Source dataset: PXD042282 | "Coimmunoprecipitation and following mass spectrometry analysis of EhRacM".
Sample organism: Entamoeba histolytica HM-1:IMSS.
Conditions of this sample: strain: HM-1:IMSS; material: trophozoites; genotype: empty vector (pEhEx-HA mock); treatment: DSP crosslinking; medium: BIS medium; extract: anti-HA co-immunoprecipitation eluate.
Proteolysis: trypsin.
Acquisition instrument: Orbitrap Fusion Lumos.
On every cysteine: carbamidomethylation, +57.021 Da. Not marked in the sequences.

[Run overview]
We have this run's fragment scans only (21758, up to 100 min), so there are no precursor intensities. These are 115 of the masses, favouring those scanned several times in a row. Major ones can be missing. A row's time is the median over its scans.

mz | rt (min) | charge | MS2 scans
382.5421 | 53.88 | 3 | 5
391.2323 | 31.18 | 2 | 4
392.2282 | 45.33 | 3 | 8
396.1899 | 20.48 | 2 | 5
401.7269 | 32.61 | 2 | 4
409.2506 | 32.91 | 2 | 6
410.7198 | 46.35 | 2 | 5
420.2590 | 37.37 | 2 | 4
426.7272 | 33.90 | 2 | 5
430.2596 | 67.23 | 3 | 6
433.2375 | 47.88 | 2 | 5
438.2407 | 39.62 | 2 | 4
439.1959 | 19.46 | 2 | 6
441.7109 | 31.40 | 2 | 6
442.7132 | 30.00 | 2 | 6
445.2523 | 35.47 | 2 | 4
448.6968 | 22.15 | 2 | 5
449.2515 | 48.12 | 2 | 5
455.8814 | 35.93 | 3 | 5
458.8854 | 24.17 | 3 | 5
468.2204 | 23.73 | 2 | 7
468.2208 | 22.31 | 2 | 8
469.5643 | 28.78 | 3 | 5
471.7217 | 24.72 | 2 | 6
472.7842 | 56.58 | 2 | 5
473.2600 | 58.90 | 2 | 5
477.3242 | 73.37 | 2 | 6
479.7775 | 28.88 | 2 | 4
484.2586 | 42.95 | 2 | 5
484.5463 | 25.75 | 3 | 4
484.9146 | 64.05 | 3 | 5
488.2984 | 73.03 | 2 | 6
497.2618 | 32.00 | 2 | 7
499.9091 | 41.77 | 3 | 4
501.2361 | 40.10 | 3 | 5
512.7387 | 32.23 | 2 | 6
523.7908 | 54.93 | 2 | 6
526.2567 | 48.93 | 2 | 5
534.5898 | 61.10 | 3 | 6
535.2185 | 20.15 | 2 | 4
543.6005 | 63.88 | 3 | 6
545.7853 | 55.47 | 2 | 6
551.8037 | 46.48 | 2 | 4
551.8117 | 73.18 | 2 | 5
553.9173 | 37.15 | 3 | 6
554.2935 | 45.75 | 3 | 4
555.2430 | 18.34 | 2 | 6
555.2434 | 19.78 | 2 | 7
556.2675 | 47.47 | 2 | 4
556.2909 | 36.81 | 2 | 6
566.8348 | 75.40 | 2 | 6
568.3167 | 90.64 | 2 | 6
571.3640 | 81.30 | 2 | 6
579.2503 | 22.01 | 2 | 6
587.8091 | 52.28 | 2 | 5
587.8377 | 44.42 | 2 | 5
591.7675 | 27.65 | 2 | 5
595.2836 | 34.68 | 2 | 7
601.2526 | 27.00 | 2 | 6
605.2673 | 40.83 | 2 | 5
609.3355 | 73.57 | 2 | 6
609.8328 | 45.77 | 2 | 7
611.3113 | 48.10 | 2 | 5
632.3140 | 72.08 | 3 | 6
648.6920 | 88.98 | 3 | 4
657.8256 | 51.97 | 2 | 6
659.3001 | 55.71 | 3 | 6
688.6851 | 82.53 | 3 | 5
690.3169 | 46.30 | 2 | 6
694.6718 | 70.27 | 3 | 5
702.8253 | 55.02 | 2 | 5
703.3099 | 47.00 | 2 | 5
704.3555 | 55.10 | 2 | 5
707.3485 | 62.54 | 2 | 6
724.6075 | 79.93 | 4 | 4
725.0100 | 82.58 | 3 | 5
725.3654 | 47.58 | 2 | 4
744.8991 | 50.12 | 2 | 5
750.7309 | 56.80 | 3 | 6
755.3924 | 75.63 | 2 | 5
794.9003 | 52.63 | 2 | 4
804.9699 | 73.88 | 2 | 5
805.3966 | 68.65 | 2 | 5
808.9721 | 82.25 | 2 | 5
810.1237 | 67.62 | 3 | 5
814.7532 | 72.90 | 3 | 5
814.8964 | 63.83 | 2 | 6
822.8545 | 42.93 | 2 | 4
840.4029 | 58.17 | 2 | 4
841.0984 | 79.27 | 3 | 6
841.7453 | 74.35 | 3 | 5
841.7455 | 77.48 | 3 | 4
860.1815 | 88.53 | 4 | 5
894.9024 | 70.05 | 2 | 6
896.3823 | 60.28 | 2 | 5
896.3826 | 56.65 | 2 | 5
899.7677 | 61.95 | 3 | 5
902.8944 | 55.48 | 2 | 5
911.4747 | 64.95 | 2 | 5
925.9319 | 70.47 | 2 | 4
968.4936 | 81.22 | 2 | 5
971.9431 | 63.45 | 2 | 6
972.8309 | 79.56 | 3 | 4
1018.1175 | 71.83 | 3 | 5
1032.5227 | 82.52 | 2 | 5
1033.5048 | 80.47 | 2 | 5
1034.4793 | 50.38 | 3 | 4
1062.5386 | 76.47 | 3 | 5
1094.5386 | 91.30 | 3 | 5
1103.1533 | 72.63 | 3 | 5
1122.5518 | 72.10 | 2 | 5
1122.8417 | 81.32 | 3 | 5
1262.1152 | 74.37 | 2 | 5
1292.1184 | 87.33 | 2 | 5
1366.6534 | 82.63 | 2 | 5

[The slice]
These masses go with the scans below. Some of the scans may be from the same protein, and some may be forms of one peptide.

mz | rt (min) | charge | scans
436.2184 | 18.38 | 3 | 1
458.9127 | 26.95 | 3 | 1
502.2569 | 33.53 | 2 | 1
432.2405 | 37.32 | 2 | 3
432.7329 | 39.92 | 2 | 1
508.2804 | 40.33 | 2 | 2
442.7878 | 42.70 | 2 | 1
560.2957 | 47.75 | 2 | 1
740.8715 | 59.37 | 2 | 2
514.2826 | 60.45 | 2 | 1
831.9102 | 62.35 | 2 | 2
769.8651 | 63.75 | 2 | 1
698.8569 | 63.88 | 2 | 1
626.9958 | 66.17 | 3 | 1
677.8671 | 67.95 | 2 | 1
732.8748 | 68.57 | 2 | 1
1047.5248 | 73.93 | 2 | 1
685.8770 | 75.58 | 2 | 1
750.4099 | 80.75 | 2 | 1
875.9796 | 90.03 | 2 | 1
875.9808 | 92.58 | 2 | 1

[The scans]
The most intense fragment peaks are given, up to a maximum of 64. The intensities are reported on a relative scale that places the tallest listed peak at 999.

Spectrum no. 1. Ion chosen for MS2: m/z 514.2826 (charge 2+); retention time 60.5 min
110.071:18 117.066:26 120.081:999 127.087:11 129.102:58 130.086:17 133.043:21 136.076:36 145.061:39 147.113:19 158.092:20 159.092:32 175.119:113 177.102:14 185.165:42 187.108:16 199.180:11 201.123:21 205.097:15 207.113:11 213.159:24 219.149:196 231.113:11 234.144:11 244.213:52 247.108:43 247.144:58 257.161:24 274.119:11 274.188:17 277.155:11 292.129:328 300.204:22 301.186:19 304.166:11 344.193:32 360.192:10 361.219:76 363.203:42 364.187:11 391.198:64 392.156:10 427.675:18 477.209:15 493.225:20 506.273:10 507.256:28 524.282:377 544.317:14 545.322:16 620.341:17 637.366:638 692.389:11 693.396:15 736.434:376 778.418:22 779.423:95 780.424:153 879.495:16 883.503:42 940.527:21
Assignment: SGFVIYSVR
P(correct): 99%
Protein: Ribosomal protein L15 (EHI_020300, C4M7U2)
Assignments: 175.12 (y1); 274.19 (y2); 361.22 (y3); 524.28 (y4); 637.37 (y5); 736.43 (y6); 883.50 (y7); 940.53 (y8); 145.06 (b2); 292.13 (b3); 391.20 (b4); 158.09 (y1-NH3); 257.16 (y2-NH3); 344.19 (y3-NH3); 506.27 (y4-H2O); 507.26 (y4-NH3); 620.34 (y5-NH3); 274.12 (b3-H2O); 117.07 (a2); 363.20 (a4); 177.10 (internal GF-CO); 185.17 (internal VI-CO); 187.11 (internal SV); 205.10 (internal GF); 213.16 (internal VI); 219.15 (internal FV-CO); 247.14 (internal FV); 277.16 (internal IY); 304.17 (internal GFV); 364.19 (internal IYS); 120.08 (imm F); 136.08 (imm Y)

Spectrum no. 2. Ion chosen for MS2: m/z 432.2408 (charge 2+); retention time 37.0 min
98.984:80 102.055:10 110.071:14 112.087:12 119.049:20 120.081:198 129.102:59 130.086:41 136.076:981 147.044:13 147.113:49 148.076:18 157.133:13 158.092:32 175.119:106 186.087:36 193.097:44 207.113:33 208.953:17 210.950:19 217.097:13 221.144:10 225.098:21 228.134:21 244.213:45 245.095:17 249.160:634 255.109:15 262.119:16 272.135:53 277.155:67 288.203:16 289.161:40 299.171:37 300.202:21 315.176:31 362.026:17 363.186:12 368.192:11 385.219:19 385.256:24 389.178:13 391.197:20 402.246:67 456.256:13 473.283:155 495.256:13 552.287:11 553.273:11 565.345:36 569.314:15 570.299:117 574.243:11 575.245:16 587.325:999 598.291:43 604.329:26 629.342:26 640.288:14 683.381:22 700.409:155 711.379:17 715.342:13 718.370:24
Assignment: YINALNR
P(correct): 99%
Protein: Ribosomal protein L15 (EHI_020300, C4M7U2)
Assignments: 175.12 (y1); 289.16 (y2); 402.25 (y3); 473.28 (y4); 587.33 (y5); 700.41 (y6); 277.16 (b2); 391.20 (b3); 158.09 (y1-NH3); 272.14 (y2-NH3); 385.22 (y3-NH3); 456.26 (y4-NH3); 570.30 (y5-NH3); 683.38 (y6-NH3); 249.16 (a2); 186.09 (internal NA); 228.13 (internal IN); 299.17 (internal INA); 112.09 (imm R-NH3); 136.08 (imm Y)

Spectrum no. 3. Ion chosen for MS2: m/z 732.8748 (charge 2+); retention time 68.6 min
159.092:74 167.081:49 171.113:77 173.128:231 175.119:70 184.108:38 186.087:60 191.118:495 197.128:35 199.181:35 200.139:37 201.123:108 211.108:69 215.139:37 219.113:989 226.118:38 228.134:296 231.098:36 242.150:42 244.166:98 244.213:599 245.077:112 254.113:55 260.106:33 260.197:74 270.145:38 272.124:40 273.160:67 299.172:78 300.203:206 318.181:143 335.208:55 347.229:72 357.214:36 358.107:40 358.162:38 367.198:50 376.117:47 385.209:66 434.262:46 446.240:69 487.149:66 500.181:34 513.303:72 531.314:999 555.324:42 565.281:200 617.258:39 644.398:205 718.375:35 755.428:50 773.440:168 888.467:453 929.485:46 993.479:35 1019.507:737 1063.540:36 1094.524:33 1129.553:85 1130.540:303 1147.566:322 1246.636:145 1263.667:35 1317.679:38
Assignment: FAVQMDELPSSLK
P(correct): 99%
Protein: RNA helicase (EHI_151600, C4LSK1)
Assignments: 260.20 (y2); 347.23 (y3); 434.26 (y4); 531.31 (y5); 644.40 (y6); 773.44 (y7); 888.47 (y8); 1019.51 (y9); 1147.57 (y10); 1246.64 (y11); 1317.68 (y12); 219.11 (b2); 318.18 (b3); 446.24 (b4); 513.30 (y5-H2O); 755.43 (y7-H2O); 1129.55 (y10-H2O); 1130.54 (y10-NH3); 565.28 (y10-H2O++); 191.12 (a2); 171.11 (internal AV); 173.13 (internal SL-CO); 200.14 (internal VQ-CO); 201.12 (internal SL); 228.13 (internal VQ); 245.08 (internal DE); 254.11 (internal PSS-H2O); 260.11 (internal QM); 272.12 (internal PSS); 299.17 (internal AVQ); 358.11 (internal MDE-H2O); 358.16 (internal DEL); 376.12 (internal MDE); 385.21 (internal LPSS)

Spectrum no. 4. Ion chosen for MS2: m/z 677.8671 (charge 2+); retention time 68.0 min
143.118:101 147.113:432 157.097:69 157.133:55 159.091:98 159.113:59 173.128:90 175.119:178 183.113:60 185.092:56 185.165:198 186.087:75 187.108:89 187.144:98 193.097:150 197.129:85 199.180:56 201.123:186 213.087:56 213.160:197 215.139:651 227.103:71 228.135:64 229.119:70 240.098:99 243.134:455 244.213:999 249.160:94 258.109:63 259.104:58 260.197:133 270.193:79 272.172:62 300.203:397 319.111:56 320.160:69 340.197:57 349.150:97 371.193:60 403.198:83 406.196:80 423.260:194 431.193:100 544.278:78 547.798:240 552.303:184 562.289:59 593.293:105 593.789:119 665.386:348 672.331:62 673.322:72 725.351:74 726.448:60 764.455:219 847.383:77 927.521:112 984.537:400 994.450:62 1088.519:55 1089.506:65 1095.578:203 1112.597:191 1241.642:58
Assignment: LEQGYVLEYIK
P(correct): 99%
Protein: Exocyst complex component Sec8 (EHI_140290, C4M477)
Assignments: 147.11 (y1); 260.20 (y2); 423.26 (y3); 552.30 (y4); 665.39 (y5); 764.46 (y6); 927.52 (y7); 984.54 (y8); 1112.60 (y9); 1241.64 (y10); 243.13 (b2); 371.19 (b3); 1095.58 (y9-NH3); 547.80 (y9-H2O++); 672.33 (b6-H2O); 673.32 (b6-NH3); 215.14 (a2); 185.17 (internal VL-CO); 186.09 (internal QG); 213.16 (internal VL); 240.10 (internal EQ-H2O); 258.11 (internal EQ); 320.16 (internal GYV); 349.15 (internal QGY); 406.20 (internal LEY)

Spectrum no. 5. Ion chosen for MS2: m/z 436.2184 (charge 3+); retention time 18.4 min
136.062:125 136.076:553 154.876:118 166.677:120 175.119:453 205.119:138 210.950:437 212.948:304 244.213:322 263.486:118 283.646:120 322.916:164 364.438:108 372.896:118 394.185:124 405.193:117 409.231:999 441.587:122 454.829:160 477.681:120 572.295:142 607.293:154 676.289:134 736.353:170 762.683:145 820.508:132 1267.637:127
Assignment: HQQVNQYPHR
P(correct): 99%
Protein: Exocyst complex component Sec8 (EHI_140290, C4M477)
Assignments: 175.12 (y1); 409.23 (y3); 205.12 (y3++); 572.30 (y4); 394.19 (b3); 607.29 (b5); 136.08 (imm Y)

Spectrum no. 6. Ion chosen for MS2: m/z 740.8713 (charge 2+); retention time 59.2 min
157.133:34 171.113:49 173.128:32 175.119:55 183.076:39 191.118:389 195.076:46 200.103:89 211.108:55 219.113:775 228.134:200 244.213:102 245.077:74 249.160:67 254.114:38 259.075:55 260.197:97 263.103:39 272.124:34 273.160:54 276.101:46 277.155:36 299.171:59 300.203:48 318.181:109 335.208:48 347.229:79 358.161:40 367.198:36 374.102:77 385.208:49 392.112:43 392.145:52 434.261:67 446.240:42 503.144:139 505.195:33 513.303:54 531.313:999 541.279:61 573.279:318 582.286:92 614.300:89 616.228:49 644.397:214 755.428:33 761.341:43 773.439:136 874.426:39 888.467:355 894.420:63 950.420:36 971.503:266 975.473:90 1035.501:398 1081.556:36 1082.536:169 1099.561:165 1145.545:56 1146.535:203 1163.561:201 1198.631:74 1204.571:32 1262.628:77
Against scan 3, the neutral mass is about 15.99 Da heavier. Recurring here: that scan's b4, y2, y3, y4, y5, y6, y7 and y8. Shifted by that mass: that scan's y9 to 1035.50, y10 to 1163.56, y11 to 1262.63.
Assignment: FAVQM[+15.9949]DELPSSLK
P(correct): 99%
Protein: RNA helicase (EHI_151600, C4LSK1)
Assignments: 260.20 (y2); 347.23 (y3); 434.26 (y4); 531.31 (y5); 644.40 (y6); 773.44 (y7); 888.47 (y8); 1035.50 (y9); 1163.56 (y10); 582.29 (y10++); 1262.63 (y11); 219.11 (b2); 318.18 (b3); 446.24 (b4); 950.42 (b8); 513.30 (y5-H2O); 755.43 (y7-H2O); 971.50 (y9-CH4SO); 1099.56 (y10-CH4SO); 1145.55 (y10-H2O); 1146.54 (y10-NH3); 573.28 (y10-H2O++); 1198.63 (y11-CH4SO); 191.12 (a2); 171.11 (internal AV); 228.13 (internal VQ); 245.08 (internal DE); 254.11 (internal PSS-H2O); 272.12 (internal PSS); 276.10 (internal QM[+15.9949]); 299.17 (internal AVQ); 358.16 (internal DEL); 374.10 (internal M[+15.9949]DE-H2O); 385.21 (internal LPSS); 392.11 (internal M[+15.9949]DE); 505.20 (internal M[+15.9949]DEL)

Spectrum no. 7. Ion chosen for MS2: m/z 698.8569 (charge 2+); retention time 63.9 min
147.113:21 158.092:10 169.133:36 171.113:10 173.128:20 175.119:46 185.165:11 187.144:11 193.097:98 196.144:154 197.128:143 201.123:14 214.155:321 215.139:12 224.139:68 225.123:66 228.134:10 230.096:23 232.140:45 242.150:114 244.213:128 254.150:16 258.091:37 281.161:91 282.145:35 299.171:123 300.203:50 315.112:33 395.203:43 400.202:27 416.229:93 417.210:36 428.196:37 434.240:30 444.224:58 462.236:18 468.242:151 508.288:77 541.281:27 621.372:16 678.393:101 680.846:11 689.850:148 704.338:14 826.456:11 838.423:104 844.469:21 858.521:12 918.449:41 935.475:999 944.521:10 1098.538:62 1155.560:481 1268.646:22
Assignment: QIGYPCGILYGR
P(correct): 99%
Protein: RNA helicase (EHI_151600, C4LSK1)
Assignments: 175.12 (y1); 232.14 (y2); 395.20 (y3); 508.29 (y4); 621.37 (y5); 678.39 (y6); 838.42 (y7); 935.48 (y8); 468.24 (y8++); 1098.54 (y9); 1155.56 (y10); 1268.65 (y11); 242.15 (b2); 299.17 (b3); 462.24 (b4); 158.09 (y1-NH3); 918.45 (y8-NH3); 224.14 (b2-H2O); 225.12 (b2-NH3); 281.16 (b3-H2O); 282.15 (b3-NH3); 444.22 (b4-H2O); 541.28 (b5-H2O); 214.16 (a2); 434.24 (a4); 689.85 (p-H2O++); 171.11 (internal IG); 230.10 (internal PC-CO); 258.09 (internal PC); 315.11 (internal PCG); 428.20 (internal PCGI)

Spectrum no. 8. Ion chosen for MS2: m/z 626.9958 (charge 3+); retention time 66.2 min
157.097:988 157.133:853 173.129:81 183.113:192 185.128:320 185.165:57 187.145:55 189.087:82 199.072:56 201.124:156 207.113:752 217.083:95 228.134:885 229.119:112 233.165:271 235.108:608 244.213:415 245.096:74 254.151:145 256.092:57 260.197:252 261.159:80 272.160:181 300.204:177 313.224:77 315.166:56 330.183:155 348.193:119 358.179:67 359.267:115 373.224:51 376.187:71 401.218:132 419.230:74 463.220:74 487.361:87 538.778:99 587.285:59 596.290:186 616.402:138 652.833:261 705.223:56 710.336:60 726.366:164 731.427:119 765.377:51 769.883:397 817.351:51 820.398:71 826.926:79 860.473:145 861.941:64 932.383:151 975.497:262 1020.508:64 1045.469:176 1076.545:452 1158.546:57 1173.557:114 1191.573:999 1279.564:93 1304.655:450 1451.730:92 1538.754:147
Assignment: GVAISFIDTDEDEKVLK
P(correct): 99%
Protein: RNA helicase (EHI_151600, C4LSK1)
Assignments: 260.20 (y2); 359.27 (y3); 487.36 (y4); 616.40 (y5); 731.43 (y6); 860.47 (y7); 975.50 (y8); 1076.55 (y9); 538.78 (y9++); 1191.57 (y10); 596.29 (y10++); 1304.66 (y11); 652.83 (y11++); 1451.73 (y12); 726.37 (y12++); 1538.75 (y13); 769.88 (y13++); 861.94 (y15++); 157.10 (b2); 228.13 (b3); 1173.56 (y10-H2O); 587.29 (y10-H2O++); 157.13 (internal AI-CO); 173.13 (internal IS-CO); 183.11 (internal IS-H2O); 185.13 (internal AI); 189.09 (internal DT-CO); 199.07 (internal DT-H2O); 201.12 (internal IS); 207.11 (internal SF-CO); 217.08 (internal DT); 229.12 (internal ID); 233.17 (internal FI-CO); 235.11 (internal SF); 254.15 (internal AIS-H2O); 261.16 (internal FI); 272.16 (internal AIS); 330.18 (internal ISF-H2O); 348.19 (internal ISF); 376.19 (internal FID); 419.23 (internal AISF); 463.22 (internal SFID)

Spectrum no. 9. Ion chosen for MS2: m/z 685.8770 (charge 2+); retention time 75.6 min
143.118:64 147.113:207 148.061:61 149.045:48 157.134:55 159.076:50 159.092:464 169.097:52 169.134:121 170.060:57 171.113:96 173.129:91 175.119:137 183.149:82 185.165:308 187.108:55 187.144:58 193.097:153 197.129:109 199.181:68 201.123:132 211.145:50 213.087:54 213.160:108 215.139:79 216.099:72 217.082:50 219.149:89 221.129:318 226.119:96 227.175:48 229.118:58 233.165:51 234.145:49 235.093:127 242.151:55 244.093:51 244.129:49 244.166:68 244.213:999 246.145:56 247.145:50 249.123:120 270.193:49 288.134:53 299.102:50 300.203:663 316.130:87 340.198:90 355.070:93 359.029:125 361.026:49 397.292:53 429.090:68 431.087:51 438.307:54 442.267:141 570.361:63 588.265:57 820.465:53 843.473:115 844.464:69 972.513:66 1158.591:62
Assignment: LVWESWKPVLN
P(correct): 99%
Protein: K Homology domain-containing protein (EHI_004770, C4M073)
Assignments: 246.15 (y2); 442.27 (y4); 570.36 (y5); 843.47 (y7); 972.51 (y8); 1158.59 (y9); 213.16 (b2); 229.12 (y2-NH3); 185.17 (a2); 159.09 (imm W)

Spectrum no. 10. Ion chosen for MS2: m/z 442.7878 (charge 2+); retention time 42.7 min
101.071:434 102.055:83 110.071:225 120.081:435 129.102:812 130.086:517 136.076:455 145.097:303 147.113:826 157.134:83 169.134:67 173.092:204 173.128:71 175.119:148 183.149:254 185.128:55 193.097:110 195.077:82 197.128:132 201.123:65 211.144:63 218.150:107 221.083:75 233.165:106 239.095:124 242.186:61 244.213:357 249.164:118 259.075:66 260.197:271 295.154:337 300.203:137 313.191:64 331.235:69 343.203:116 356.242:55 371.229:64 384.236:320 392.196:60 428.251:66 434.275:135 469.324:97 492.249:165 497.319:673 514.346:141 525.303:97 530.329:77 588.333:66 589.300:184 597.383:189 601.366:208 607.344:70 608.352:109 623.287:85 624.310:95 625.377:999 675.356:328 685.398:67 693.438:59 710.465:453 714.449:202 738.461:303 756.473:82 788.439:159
Assignment: RNLLQLK
P(correct): 90%
Protein: Ribosomal protein L15 (EHI_020300, C4M7U2)
Assignments: 147.11 (y1); 260.20 (y2); 384.24 (b3); 497.32 (b4); 249.16 (b4++); 625.38 (b5); 313.19 (b5++); 738.46 (b6); 129.10 (y1-H2O); 130.09 (y1-NH3); 242.19 (y2-H2O); 371.23 (y3-NH3); 608.35 (b5-NH3); 356.24 (a3); 469.32 (a4); 597.38 (a5); 710.47 (a6); 434.28 (p-NH3++); 101.07 (imm Q)
Looks chimeric with: TALAQALAK, 2+, precursor 443.77. Ions: 173.09 (b2); 218.15 (y2); 331.24 (y3); 530.33 (y5); 601.37 (y6); 714.45 (y7)

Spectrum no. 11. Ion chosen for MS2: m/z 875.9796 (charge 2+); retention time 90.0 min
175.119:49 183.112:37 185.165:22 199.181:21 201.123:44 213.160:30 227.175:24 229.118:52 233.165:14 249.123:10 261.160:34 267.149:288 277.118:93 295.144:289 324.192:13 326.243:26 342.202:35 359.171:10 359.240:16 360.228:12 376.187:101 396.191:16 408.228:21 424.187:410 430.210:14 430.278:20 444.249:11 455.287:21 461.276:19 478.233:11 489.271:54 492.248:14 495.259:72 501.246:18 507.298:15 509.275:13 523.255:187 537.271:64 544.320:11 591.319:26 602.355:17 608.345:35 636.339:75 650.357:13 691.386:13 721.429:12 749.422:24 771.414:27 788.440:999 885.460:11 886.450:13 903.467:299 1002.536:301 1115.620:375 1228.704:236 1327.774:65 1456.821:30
Assignment: FFEVILVDPFNAAIR
P(correct): 99%
Protein: Ribosomal protein L15 (EHI_020300, C4M7U2)
Assignments: 175.12 (y1); 359.24 (y3); 430.28 (y4); 544.32 (y5); 691.39 (y6); 788.44 (y7); 903.47 (y8); 1002.54 (y9); 1115.62 (y10); 1228.70 (y11); 1327.77 (y12); 1456.82 (y13); 295.14 (b2); 424.19 (b3); 523.26 (b4); 636.34 (b5); 749.42 (b6); 771.41 (y7-NH3); 885.46 (y8-H2O); 267.15 (a2); 396.19 (a3); 495.26 (a4); 608.35 (a5); 721.43 (a6); 185.17 (internal VI-CO); 199.18 (internal IL-CO); 201.12 (internal EV-CO); 213.16 (internal VI); 227.18 (internal IL); 229.12 (internal EV); 249.12 (internal FE-CO); 277.12 (internal FE); 324.19 (internal EVI-H2O); 326.24 (internal VIL); 342.20 (internal EVI); 359.17 (internal PFN); 376.19 (internal FEV); 430.21 (internal PFNA); 455.29 (internal EVIL); 489.27 (internal FEVI); 501.25 (internal PFNAA)

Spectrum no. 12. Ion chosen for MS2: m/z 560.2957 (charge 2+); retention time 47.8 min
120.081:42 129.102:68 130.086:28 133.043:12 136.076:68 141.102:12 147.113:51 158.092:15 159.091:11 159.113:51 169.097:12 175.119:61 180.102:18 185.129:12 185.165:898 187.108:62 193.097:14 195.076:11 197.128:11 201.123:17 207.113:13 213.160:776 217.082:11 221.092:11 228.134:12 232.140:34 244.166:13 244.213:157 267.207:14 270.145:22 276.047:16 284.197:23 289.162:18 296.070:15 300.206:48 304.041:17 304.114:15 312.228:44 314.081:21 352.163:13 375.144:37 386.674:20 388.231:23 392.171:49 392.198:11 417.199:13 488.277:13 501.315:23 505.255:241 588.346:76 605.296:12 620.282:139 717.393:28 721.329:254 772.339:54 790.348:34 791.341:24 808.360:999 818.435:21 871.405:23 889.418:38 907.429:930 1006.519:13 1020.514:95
Assignment: VLVSTDLCGR
P(correct): 99%
Protein: RNA helicase (EHI_151600, C4LSK1)
Assignments: 175.12 (y1); 232.14 (y2); 392.17 (y3); 505.26 (y4); 620.28 (y5); 721.33 (y6); 808.36 (y7); 907.43 (y8); 1020.51 (y9); 213.16 (b2); 312.23 (b3); 158.09 (y1-NH3); 375.14 (y3-NH3); 352.16 (y6-H2O++); 790.35 (y7-H2O); 791.34 (y7-NH3); 889.42 (y8-H2O); 185.17 (a2); 159.11 (internal VS-CO); 169.10 (internal VS-H2O); 187.11 (internal VS); 217.08 (internal TD); 304.11 (internal STD); 417.20 (internal STDL); 133.04 (imm C(cam))

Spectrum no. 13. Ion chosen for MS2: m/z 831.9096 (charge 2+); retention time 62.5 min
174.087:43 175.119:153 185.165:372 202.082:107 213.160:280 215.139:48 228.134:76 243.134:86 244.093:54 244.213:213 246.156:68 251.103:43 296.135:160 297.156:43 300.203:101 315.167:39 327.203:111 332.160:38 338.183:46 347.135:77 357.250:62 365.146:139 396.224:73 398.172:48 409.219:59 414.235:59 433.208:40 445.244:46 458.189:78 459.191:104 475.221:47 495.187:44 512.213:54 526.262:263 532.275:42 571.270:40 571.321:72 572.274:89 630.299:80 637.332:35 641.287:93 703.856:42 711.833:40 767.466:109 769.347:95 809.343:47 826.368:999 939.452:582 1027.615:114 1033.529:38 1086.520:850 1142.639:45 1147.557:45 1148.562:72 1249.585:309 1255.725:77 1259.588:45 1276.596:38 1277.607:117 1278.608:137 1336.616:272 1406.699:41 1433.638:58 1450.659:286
Assignment: VLNSYFIGQDSTYR
P(correct): 99%
Protein: Ribosomal protein L15 (EHI_020300, C4M7U2)
Assignments: 175.12 (y1); 338.18 (y2); 526.26 (y4); 641.29 (y5); 769.35 (y6); 826.37 (y7); 939.45 (y8); 1086.52 (y9); 1249.59 (y10); 1336.62 (y11); 1450.66 (y12); 213.16 (b2); 327.20 (b3); 414.24 (b4); 809.34 (y7-NH3); 1433.64 (y12-NH3); 396.22 (b4-H2O); 185.17 (a2); 174.09 (internal NS-CO); 202.08 (internal NS); 228.13 (internal LN); 244.09 (internal QD); 251.10 (internal SY); 297.16 (internal LNS-H2O); 315.17 (internal LNS); 347.14 (internal NSY-H2O); 365.15 (internal NSY); 398.17 (internal SYF); 512.21 (internal NSYF)
Looks chimeric with: SAHILDPNVTLGTVVK, 2+, precursor 832.47. Ions: 296.14 (b3); 409.22 (b4); 637.33 (b6); 1027.62 (y10); 1142.64 (y11); 1255.73 (y12)

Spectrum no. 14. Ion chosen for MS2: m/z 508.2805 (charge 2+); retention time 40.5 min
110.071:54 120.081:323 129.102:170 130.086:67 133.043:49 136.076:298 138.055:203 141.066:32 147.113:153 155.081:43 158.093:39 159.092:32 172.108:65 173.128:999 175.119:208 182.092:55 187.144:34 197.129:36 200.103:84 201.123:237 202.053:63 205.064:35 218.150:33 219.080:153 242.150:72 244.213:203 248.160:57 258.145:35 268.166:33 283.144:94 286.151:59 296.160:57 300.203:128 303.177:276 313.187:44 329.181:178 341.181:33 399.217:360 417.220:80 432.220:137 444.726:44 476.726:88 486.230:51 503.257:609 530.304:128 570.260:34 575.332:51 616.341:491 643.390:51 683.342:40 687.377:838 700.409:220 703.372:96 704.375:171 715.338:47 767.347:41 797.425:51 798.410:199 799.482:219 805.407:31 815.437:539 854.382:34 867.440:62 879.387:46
Assignment: SLQAIAEQR
P(correct): 99%
Protein: Ribosomal protein L15 (EHI_020300, C4M7U2)
Assignments: 175.12 (y1); 303.18 (y2); 432.22 (y3); 503.26 (y4); 616.34 (y5); 687.38 (y6); 815.44 (y7); 201.12 (b2); 329.18 (b3); 158.09 (y1-NH3); 286.15 (y2-NH3); 486.23 (y4-NH3); 797.43 (y7-H2O); 798.41 (y7-NH3); 399.22 (y7-H2O++); 173.13 (a2); 172.11 (internal QA-CO); 200.10 (internal QA); 242.15 (internal LQ); 313.19 (internal LQA)

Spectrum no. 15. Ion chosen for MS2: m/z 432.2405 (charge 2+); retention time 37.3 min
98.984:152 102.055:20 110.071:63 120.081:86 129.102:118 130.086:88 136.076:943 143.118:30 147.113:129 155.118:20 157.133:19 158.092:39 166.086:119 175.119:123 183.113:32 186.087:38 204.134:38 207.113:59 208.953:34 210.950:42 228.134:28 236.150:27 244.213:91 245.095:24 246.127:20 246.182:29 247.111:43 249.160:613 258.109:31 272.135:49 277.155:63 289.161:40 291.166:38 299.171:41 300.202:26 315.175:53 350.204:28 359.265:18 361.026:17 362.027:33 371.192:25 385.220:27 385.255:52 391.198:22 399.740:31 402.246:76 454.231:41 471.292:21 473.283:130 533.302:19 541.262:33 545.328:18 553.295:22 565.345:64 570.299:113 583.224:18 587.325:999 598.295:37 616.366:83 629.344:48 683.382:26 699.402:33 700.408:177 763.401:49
Same precursor as scan 2 and at about the same time. Shared peaks include scan 2's b2, b3, y1, y2, y3, y4, y5 and y6.
Assignment: YINALNR
P(correct): 99%
Protein: Ribosomal protein L15 (EHI_020300, C4M7U2)
Assignments: 175.12 (y1); 289.16 (y2); 402.25 (y3); 473.28 (y4); 587.33 (y5); 700.41 (y6); 277.16 (b2); 391.20 (b3); 158.09 (y1-NH3); 272.14 (y2-NH3); 385.22 (y3-NH3); 570.30 (y5-NH3); 683.38 (y6-NH3); 249.16 (a2); 186.09 (internal NA); 228.13 (internal IN); 299.17 (internal INA); 136.08 (imm Y)
Looks chimeric with: VM[+15.9949]AADLVK, 2+, precursor 431.74. Ions: 147.11 (y1); 246.18 (y2); 247.11 (b2); 359.27 (y3); 545.33 (y5); 616.37 (y6); 763.40 (y7)

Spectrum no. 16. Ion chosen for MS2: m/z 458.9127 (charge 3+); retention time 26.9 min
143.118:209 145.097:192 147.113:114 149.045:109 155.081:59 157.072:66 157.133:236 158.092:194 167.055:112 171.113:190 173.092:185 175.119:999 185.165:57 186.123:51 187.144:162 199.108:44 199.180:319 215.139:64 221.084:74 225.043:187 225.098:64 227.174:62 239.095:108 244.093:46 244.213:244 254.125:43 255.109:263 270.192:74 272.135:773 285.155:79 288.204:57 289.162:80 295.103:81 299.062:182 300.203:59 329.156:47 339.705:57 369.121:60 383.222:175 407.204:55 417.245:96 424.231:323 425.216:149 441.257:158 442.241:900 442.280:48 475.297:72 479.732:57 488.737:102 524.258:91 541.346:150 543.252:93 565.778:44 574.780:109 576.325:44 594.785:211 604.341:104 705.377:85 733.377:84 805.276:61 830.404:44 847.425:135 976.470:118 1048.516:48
Assignment: IITAENEETAKR
P(correct): 99%
Protein: Exocyst complex component Sec8 (EHI_140290, C4M477)
Assignments: 175.12 (y1); 475.30 (y4); 604.34 (y5); 733.38 (y6); 847.43 (y7); 976.47 (y8); 488.74 (y8++); 524.26 (y9++); 574.78 (y10++); 227.17 (b2); 158.09 (y1-NH3); 830.40 (y7-NH3); 479.73 (y8-H2O++); 565.78 (y10-H2O++); 199.18 (a2)

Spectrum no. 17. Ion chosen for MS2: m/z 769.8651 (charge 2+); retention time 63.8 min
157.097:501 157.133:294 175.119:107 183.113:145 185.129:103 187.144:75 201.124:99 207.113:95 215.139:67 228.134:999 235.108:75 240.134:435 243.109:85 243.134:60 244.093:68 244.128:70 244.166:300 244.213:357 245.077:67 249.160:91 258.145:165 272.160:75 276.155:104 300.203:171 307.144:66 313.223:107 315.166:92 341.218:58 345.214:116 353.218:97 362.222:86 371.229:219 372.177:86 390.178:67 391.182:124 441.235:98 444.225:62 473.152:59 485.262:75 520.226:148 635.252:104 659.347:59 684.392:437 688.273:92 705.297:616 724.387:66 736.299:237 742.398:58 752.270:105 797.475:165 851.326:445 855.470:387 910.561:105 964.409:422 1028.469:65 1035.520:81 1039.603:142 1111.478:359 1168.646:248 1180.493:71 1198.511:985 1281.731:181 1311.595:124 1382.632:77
Against scan 8, this peptide measures about 340.25 Da lighter. Recurring here: that scan's b2 and b3. Moved by the same mass: that scan's y5 to 276.16 (y2 here), y6 to 391.18 (y3 here), y7 to 520.23 (y4 here), y8 to 635.25 (y5 here), y9 to 736.30 (y6 here).
Assignment: GVAISFIDTDEDEK
P(correct): 99%
Protein: RNA helicase (EHI_151600, C4LSK1)
Assignments: 276.16 (y2); 391.18 (y3); 520.23 (y4); 635.25 (y5); 736.30 (y6); 851.33 (y7); 964.41 (y8); 1111.48 (y9); 1198.51 (y10); 1311.60 (y11); 1382.63 (y12); 157.10 (b2); 228.13 (b3); 341.22 (b4); 258.15 (y2-H2O); 1180.49 (y10-H2O); 313.22 (a4); 157.13 (internal AI-CO); 183.11 (internal IS-H2O); 185.13 (internal AI); 201.12 (internal IS); 207.11 (internal SF-CO); 235.11 (internal SF); 245.08 (internal DE); 272.16 (internal AIS); 371.23 (internal VAIS)

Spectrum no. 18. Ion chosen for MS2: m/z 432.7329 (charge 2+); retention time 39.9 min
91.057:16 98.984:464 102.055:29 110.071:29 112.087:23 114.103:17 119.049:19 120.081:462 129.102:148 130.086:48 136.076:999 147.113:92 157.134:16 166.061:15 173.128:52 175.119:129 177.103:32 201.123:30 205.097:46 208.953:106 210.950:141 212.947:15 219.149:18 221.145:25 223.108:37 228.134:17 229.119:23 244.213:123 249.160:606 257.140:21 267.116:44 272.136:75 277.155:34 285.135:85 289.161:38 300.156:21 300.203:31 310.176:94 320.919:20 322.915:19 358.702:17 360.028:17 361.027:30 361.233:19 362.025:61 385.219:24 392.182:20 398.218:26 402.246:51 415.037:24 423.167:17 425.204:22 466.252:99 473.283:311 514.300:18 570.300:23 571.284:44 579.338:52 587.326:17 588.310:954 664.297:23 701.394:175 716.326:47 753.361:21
Against scan 2, the neutral mass is about 0.98 Da heavier. Shared peaks include that scan's b2, y1, y2, y3 and y4. Shifted by that mass: scan 2's b3 to 392.18, y5 to 588.31, y6 to 701.39.
Assignment: YIN[+0.9840]ALNR
P(correct): 99%
Protein: Ribosomal protein L15 (EHI_020300, C4M7U2)
Assignments: 175.12 (y1); 289.16 (y2); 402.25 (y3); 473.28 (y4); 588.31 (y5); 701.39 (y6); 277.16 (b2); 392.18 (b3); 272.14 (y2-NH3); 385.22 (y3-NH3); 571.28 (y5-NH3); 249.16 (a2); 201.12 (internal IN[+0.9840]-CO); 228.13 (internal LN); 229.12 (internal IN[+0.9840]); 300.16 (internal IN[+0.9840]A); 112.09 (imm R-NH3); 136.08 (imm Y)

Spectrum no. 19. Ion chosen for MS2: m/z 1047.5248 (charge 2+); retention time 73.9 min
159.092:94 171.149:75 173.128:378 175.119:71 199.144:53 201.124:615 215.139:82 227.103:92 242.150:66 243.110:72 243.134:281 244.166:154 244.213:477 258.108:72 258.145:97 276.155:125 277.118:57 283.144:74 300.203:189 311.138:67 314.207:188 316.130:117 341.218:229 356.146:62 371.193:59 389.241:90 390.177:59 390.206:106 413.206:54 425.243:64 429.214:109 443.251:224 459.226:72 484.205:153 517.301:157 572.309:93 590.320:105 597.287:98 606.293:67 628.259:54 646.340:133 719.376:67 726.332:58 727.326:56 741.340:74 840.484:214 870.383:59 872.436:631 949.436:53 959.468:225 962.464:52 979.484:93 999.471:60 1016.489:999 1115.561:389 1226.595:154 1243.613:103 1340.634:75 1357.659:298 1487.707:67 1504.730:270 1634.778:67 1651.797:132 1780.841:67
Assignment: TVIEFFNQVGSPEEQIEK
P(correct): 99%
Protein: PH domain containing protein (EHI_091510, C4M9D9)
Assignments: 276.16 (y2); 389.24 (y3); 517.30 (y4); 646.34 (y5); 872.44 (y7); 959.47 (y8); 1016.49 (y9); 1115.56 (y10); 1243.61 (y11); 1357.66 (y12); 1504.73 (y13); 1651.80 (y14); 1780.84 (y15); 201.12 (b2); 314.21 (b3); 443.25 (b4); 590.32 (b5); 979.48 (b8); 258.15 (y2-H2O); 999.47 (y9-NH3); 1226.60 (y11-NH3); 1340.63 (y12-NH3); 1487.71 (y13-NH3); 1634.78 (y14-NH3); 425.24 (b4-H2O); 572.31 (b5-H2O); 719.38 (b6-H2O); 962.46 (b8-NH3); 173.13 (a2); 215.14 (internal IE-CO); 227.10 (internal PE); 242.15 (internal QI); 243.11 (internal NQ); 243.13 (internal IE); 258.11 (internal EQ); 277.12 (internal EF); 356.15 (internal PEE); 371.19 (internal EQI); 390.18 (internal FNQ); 390.21 (internal IEF); 484.21 (internal PEEQ); 597.29 (internal PEEQI); 726.33 (internal PEEQIE)

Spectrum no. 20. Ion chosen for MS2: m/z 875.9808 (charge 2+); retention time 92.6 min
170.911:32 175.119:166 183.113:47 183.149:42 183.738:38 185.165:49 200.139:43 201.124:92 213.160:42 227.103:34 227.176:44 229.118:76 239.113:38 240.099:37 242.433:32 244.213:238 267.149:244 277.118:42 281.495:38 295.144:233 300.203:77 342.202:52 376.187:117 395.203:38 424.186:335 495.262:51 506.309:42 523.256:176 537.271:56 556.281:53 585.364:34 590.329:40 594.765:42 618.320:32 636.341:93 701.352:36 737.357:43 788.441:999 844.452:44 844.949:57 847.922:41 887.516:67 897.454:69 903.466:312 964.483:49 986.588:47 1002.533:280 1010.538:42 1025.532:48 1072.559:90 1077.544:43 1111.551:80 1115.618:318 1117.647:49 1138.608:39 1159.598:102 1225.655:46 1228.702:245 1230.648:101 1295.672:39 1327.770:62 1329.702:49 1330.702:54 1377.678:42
The same precursor as scan 11, but 3 min later. The peaks in common include that scan's b5, y1, y7, y8, y9, y10, y11 and y12.
Assignment: FFEVILVDPFNAAIR
P(correct): 99%
Protein: Ribosomal protein L15 (EHI_020300, C4M7U2)
Assignments: 175.12 (y1); 788.44 (y7); 903.47 (y8); 1002.53 (y9); 1115.62 (y10); 1228.70 (y11); 1327.77 (y12); 295.14 (b2); 424.19 (b3); 523.26 (b4); 636.34 (b5); 267.15 (a2); 495.26 (a4); 185.17 (internal VI-CO); 201.12 (internal EV-CO); 213.16 (internal VI); 227.18 (internal IL); 229.12 (internal EV); 277.12 (internal FE); 342.20 (internal EVI); 376.19 (internal FEV)

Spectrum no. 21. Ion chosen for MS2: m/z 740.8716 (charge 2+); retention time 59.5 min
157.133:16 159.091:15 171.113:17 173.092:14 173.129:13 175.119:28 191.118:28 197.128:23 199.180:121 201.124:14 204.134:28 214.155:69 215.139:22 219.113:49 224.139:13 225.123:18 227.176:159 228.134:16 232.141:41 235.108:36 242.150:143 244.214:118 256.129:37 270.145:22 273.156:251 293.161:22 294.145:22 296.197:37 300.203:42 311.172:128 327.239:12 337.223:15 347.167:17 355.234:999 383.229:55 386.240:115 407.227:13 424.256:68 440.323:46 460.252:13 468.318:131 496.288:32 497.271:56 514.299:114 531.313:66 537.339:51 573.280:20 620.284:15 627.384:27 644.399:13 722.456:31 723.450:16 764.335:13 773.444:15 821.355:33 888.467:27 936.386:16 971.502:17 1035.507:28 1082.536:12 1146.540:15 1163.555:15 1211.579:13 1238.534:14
The same precursor as scan 6 and at about the same time. The peaks in common include scan 6's b2, y5, y6, y7, y8, y9 and y10.
Assignment: FAVQM[+15.9949]DELPSSLK
P(correct): 90%
Protein: RNA helicase (EHI_151600, C4LSK1)
Assignments: 531.31 (y5); 644.40 (y6); 773.44 (y7); 888.47 (y8); 1035.51 (y9); 1163.56 (y10); 219.11 (b2); 971.50 (y9-CH4SO); 1146.54 (y10-NH3); 573.28 (y10-H2O++); 191.12 (a2)

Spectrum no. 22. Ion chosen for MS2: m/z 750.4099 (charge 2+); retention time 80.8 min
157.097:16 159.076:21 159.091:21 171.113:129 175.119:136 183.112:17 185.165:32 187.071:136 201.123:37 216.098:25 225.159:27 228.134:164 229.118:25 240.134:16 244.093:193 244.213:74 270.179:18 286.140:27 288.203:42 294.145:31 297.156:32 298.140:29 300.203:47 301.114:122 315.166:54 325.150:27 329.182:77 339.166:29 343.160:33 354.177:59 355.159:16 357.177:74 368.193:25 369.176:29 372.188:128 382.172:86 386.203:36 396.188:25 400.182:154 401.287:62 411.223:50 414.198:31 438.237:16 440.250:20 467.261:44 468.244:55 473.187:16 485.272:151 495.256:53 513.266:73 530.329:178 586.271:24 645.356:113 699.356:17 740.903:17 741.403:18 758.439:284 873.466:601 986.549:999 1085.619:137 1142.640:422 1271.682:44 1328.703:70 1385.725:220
Assignment: IGGEGVIDLDELIR via the M+1 peak
P(correct): 90%
Protein: HMG box domain-containing protein (EHI_016350, C4M3V7)
Assignments: 175.12 (y1); 288.20 (y2); 401.29 (y3); 530.33 (y4); 645.36 (y5); 758.44 (y6); 873.47 (y7); 986.55 (y8); 1085.62 (y9); 1142.64 (y10); 1271.68 (y11); 1328.70 (y12); 1385.73 (y13); 171.11 (b2); 228.13 (b3); 357.18 (b4); 414.20 (b5); 513.27 (b6); 339.17 (b4-H2O); 396.19 (b5-H2O); 495.26 (b6-H2O); 329.18 (a4); 386.20 (a5); 485.27 (a6); 740.90 (p-H2O++); 157.10 (internal GV); 159.08 (internal GE-CO); 187.07 (internal GE); 201.12 (internal ID-CO); 229.12 (internal ID); 244.09 (internal GGE); 270.18 (internal GVI); 286.14 (internal EGV); 301.11 (internal GGEG); 343.16 (internal GEGV); 473.19 (internal DLDE); 741.40 (p-H2O++ M+1)

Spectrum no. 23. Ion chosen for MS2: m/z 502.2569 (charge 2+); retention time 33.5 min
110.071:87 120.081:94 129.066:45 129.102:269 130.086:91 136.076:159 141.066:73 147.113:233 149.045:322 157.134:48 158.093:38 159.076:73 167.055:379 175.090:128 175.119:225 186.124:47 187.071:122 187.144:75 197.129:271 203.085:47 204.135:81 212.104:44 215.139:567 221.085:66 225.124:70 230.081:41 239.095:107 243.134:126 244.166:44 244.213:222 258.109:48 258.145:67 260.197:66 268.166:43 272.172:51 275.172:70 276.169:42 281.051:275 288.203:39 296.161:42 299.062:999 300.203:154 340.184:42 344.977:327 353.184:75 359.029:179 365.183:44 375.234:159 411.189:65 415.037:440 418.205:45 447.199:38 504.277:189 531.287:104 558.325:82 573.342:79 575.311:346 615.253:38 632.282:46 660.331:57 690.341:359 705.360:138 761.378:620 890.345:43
Assignment: ELADAEVTR
P(correct): 99%
Protein: Nuclease sbcCD subunit C (EHI_133540, C4M1L8)
Assignments: 175.12 (y1); 276.17 (y2); 375.23 (y3); 504.28 (y4); 575.31 (y5); 690.34 (y6); 761.38 (y7); 243.13 (b2); 158.09 (y1-NH3); 225.12 (b2-H2O); 296.16 (b3-H2O); 411.19 (b4-H2O); 215.14 (a2); 258.11 (internal ADA)

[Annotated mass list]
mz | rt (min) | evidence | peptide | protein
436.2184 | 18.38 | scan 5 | HQQVNQYPHR | Exocyst complex component Sec8 (C4M477)
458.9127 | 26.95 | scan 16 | IITAENEETAKR | Exocyst complex component Sec8 (C4M477)
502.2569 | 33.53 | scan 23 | ELADAEVTR | Nuclease sbcCD subunit C (C4M1L8)
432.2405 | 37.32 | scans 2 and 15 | YINALNR | Ribosomal protein L15 (C4M7U2)
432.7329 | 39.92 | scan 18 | YIN[+0.9840]ALNR | Ribosomal protein L15 (C4M7U2)
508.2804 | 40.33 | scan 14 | SLQAIAEQR | Ribosomal protein L15 (C4M7U2)
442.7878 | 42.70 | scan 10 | RNLLQLK | Ribosomal protein L15 (C4M7U2)
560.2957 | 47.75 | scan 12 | VLVSTDLCGR | RNA helicase (C4LSK1)
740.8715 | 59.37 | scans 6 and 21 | FAVQM[+15.9949]DELPSSLK | RNA helicase (C4LSK1)
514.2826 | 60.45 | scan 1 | SGFVIYSVR | Ribosomal protein L15 (C4M7U2)
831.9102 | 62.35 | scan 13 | VLNSYFIGQDSTYR | Ribosomal protein L15 (C4M7U2)
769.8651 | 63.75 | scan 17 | GVAISFIDTDEDEK | RNA helicase (C4LSK1)
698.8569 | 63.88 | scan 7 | QIGYPCGILYGR | RNA helicase (C4LSK1)
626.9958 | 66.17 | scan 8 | GVAISFIDTDEDEKVLK | RNA helicase (C4LSK1)
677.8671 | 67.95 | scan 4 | LEQGYVLEYIK | Exocyst complex component Sec8 (C4M477)
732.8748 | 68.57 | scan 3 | FAVQMDELPSSLK | RNA helicase (C4LSK1)
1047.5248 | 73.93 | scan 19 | TVIEFFNQVGSPEEQIEK | PH domain containing protein (C4M9D9)
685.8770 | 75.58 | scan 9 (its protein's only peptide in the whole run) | LVWESWKPVLN | K Homology domain-containing protein (C4M073) (rests on one peptide)
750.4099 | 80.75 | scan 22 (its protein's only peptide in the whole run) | IGGEGVIDLDELIR via the M+1 peak | HMG box domain-containing protein (C4M3V7) (rests on one peptide)
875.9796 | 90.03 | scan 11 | FFEVILVDPFNAAIR | Ribosomal protein L15 (C4M7U2)
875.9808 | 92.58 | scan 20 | FFEVILVDPFNAAIR | Ribosomal protein L15 (C4M7U2)

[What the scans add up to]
- Scans 1, 2, 10, 11, 13, 14, 15, 18 and 20: 6 peptides of Ribosomal protein L15 (EHI_020300, C4M7U2). These scans cover residues 6-12, 57-65, 97-105, 115-143 and 195-201 of its 205 residues.
- Scans 3, 6, 7, 8, 12, 17 and 21: 5 peptides of RNA helicase (EHI_151600, C4LSK1). These scans cover residues 301-312, 332-341, 377-393 and 399-411 of its 419 residues.
- Scans 4, 5 and 16: 3 peptides of Exocyst complex component Sec8 (EHI_140290, C4M477). These scans cover residues 115-126, 138-148 and 242-251 of its 570 residues.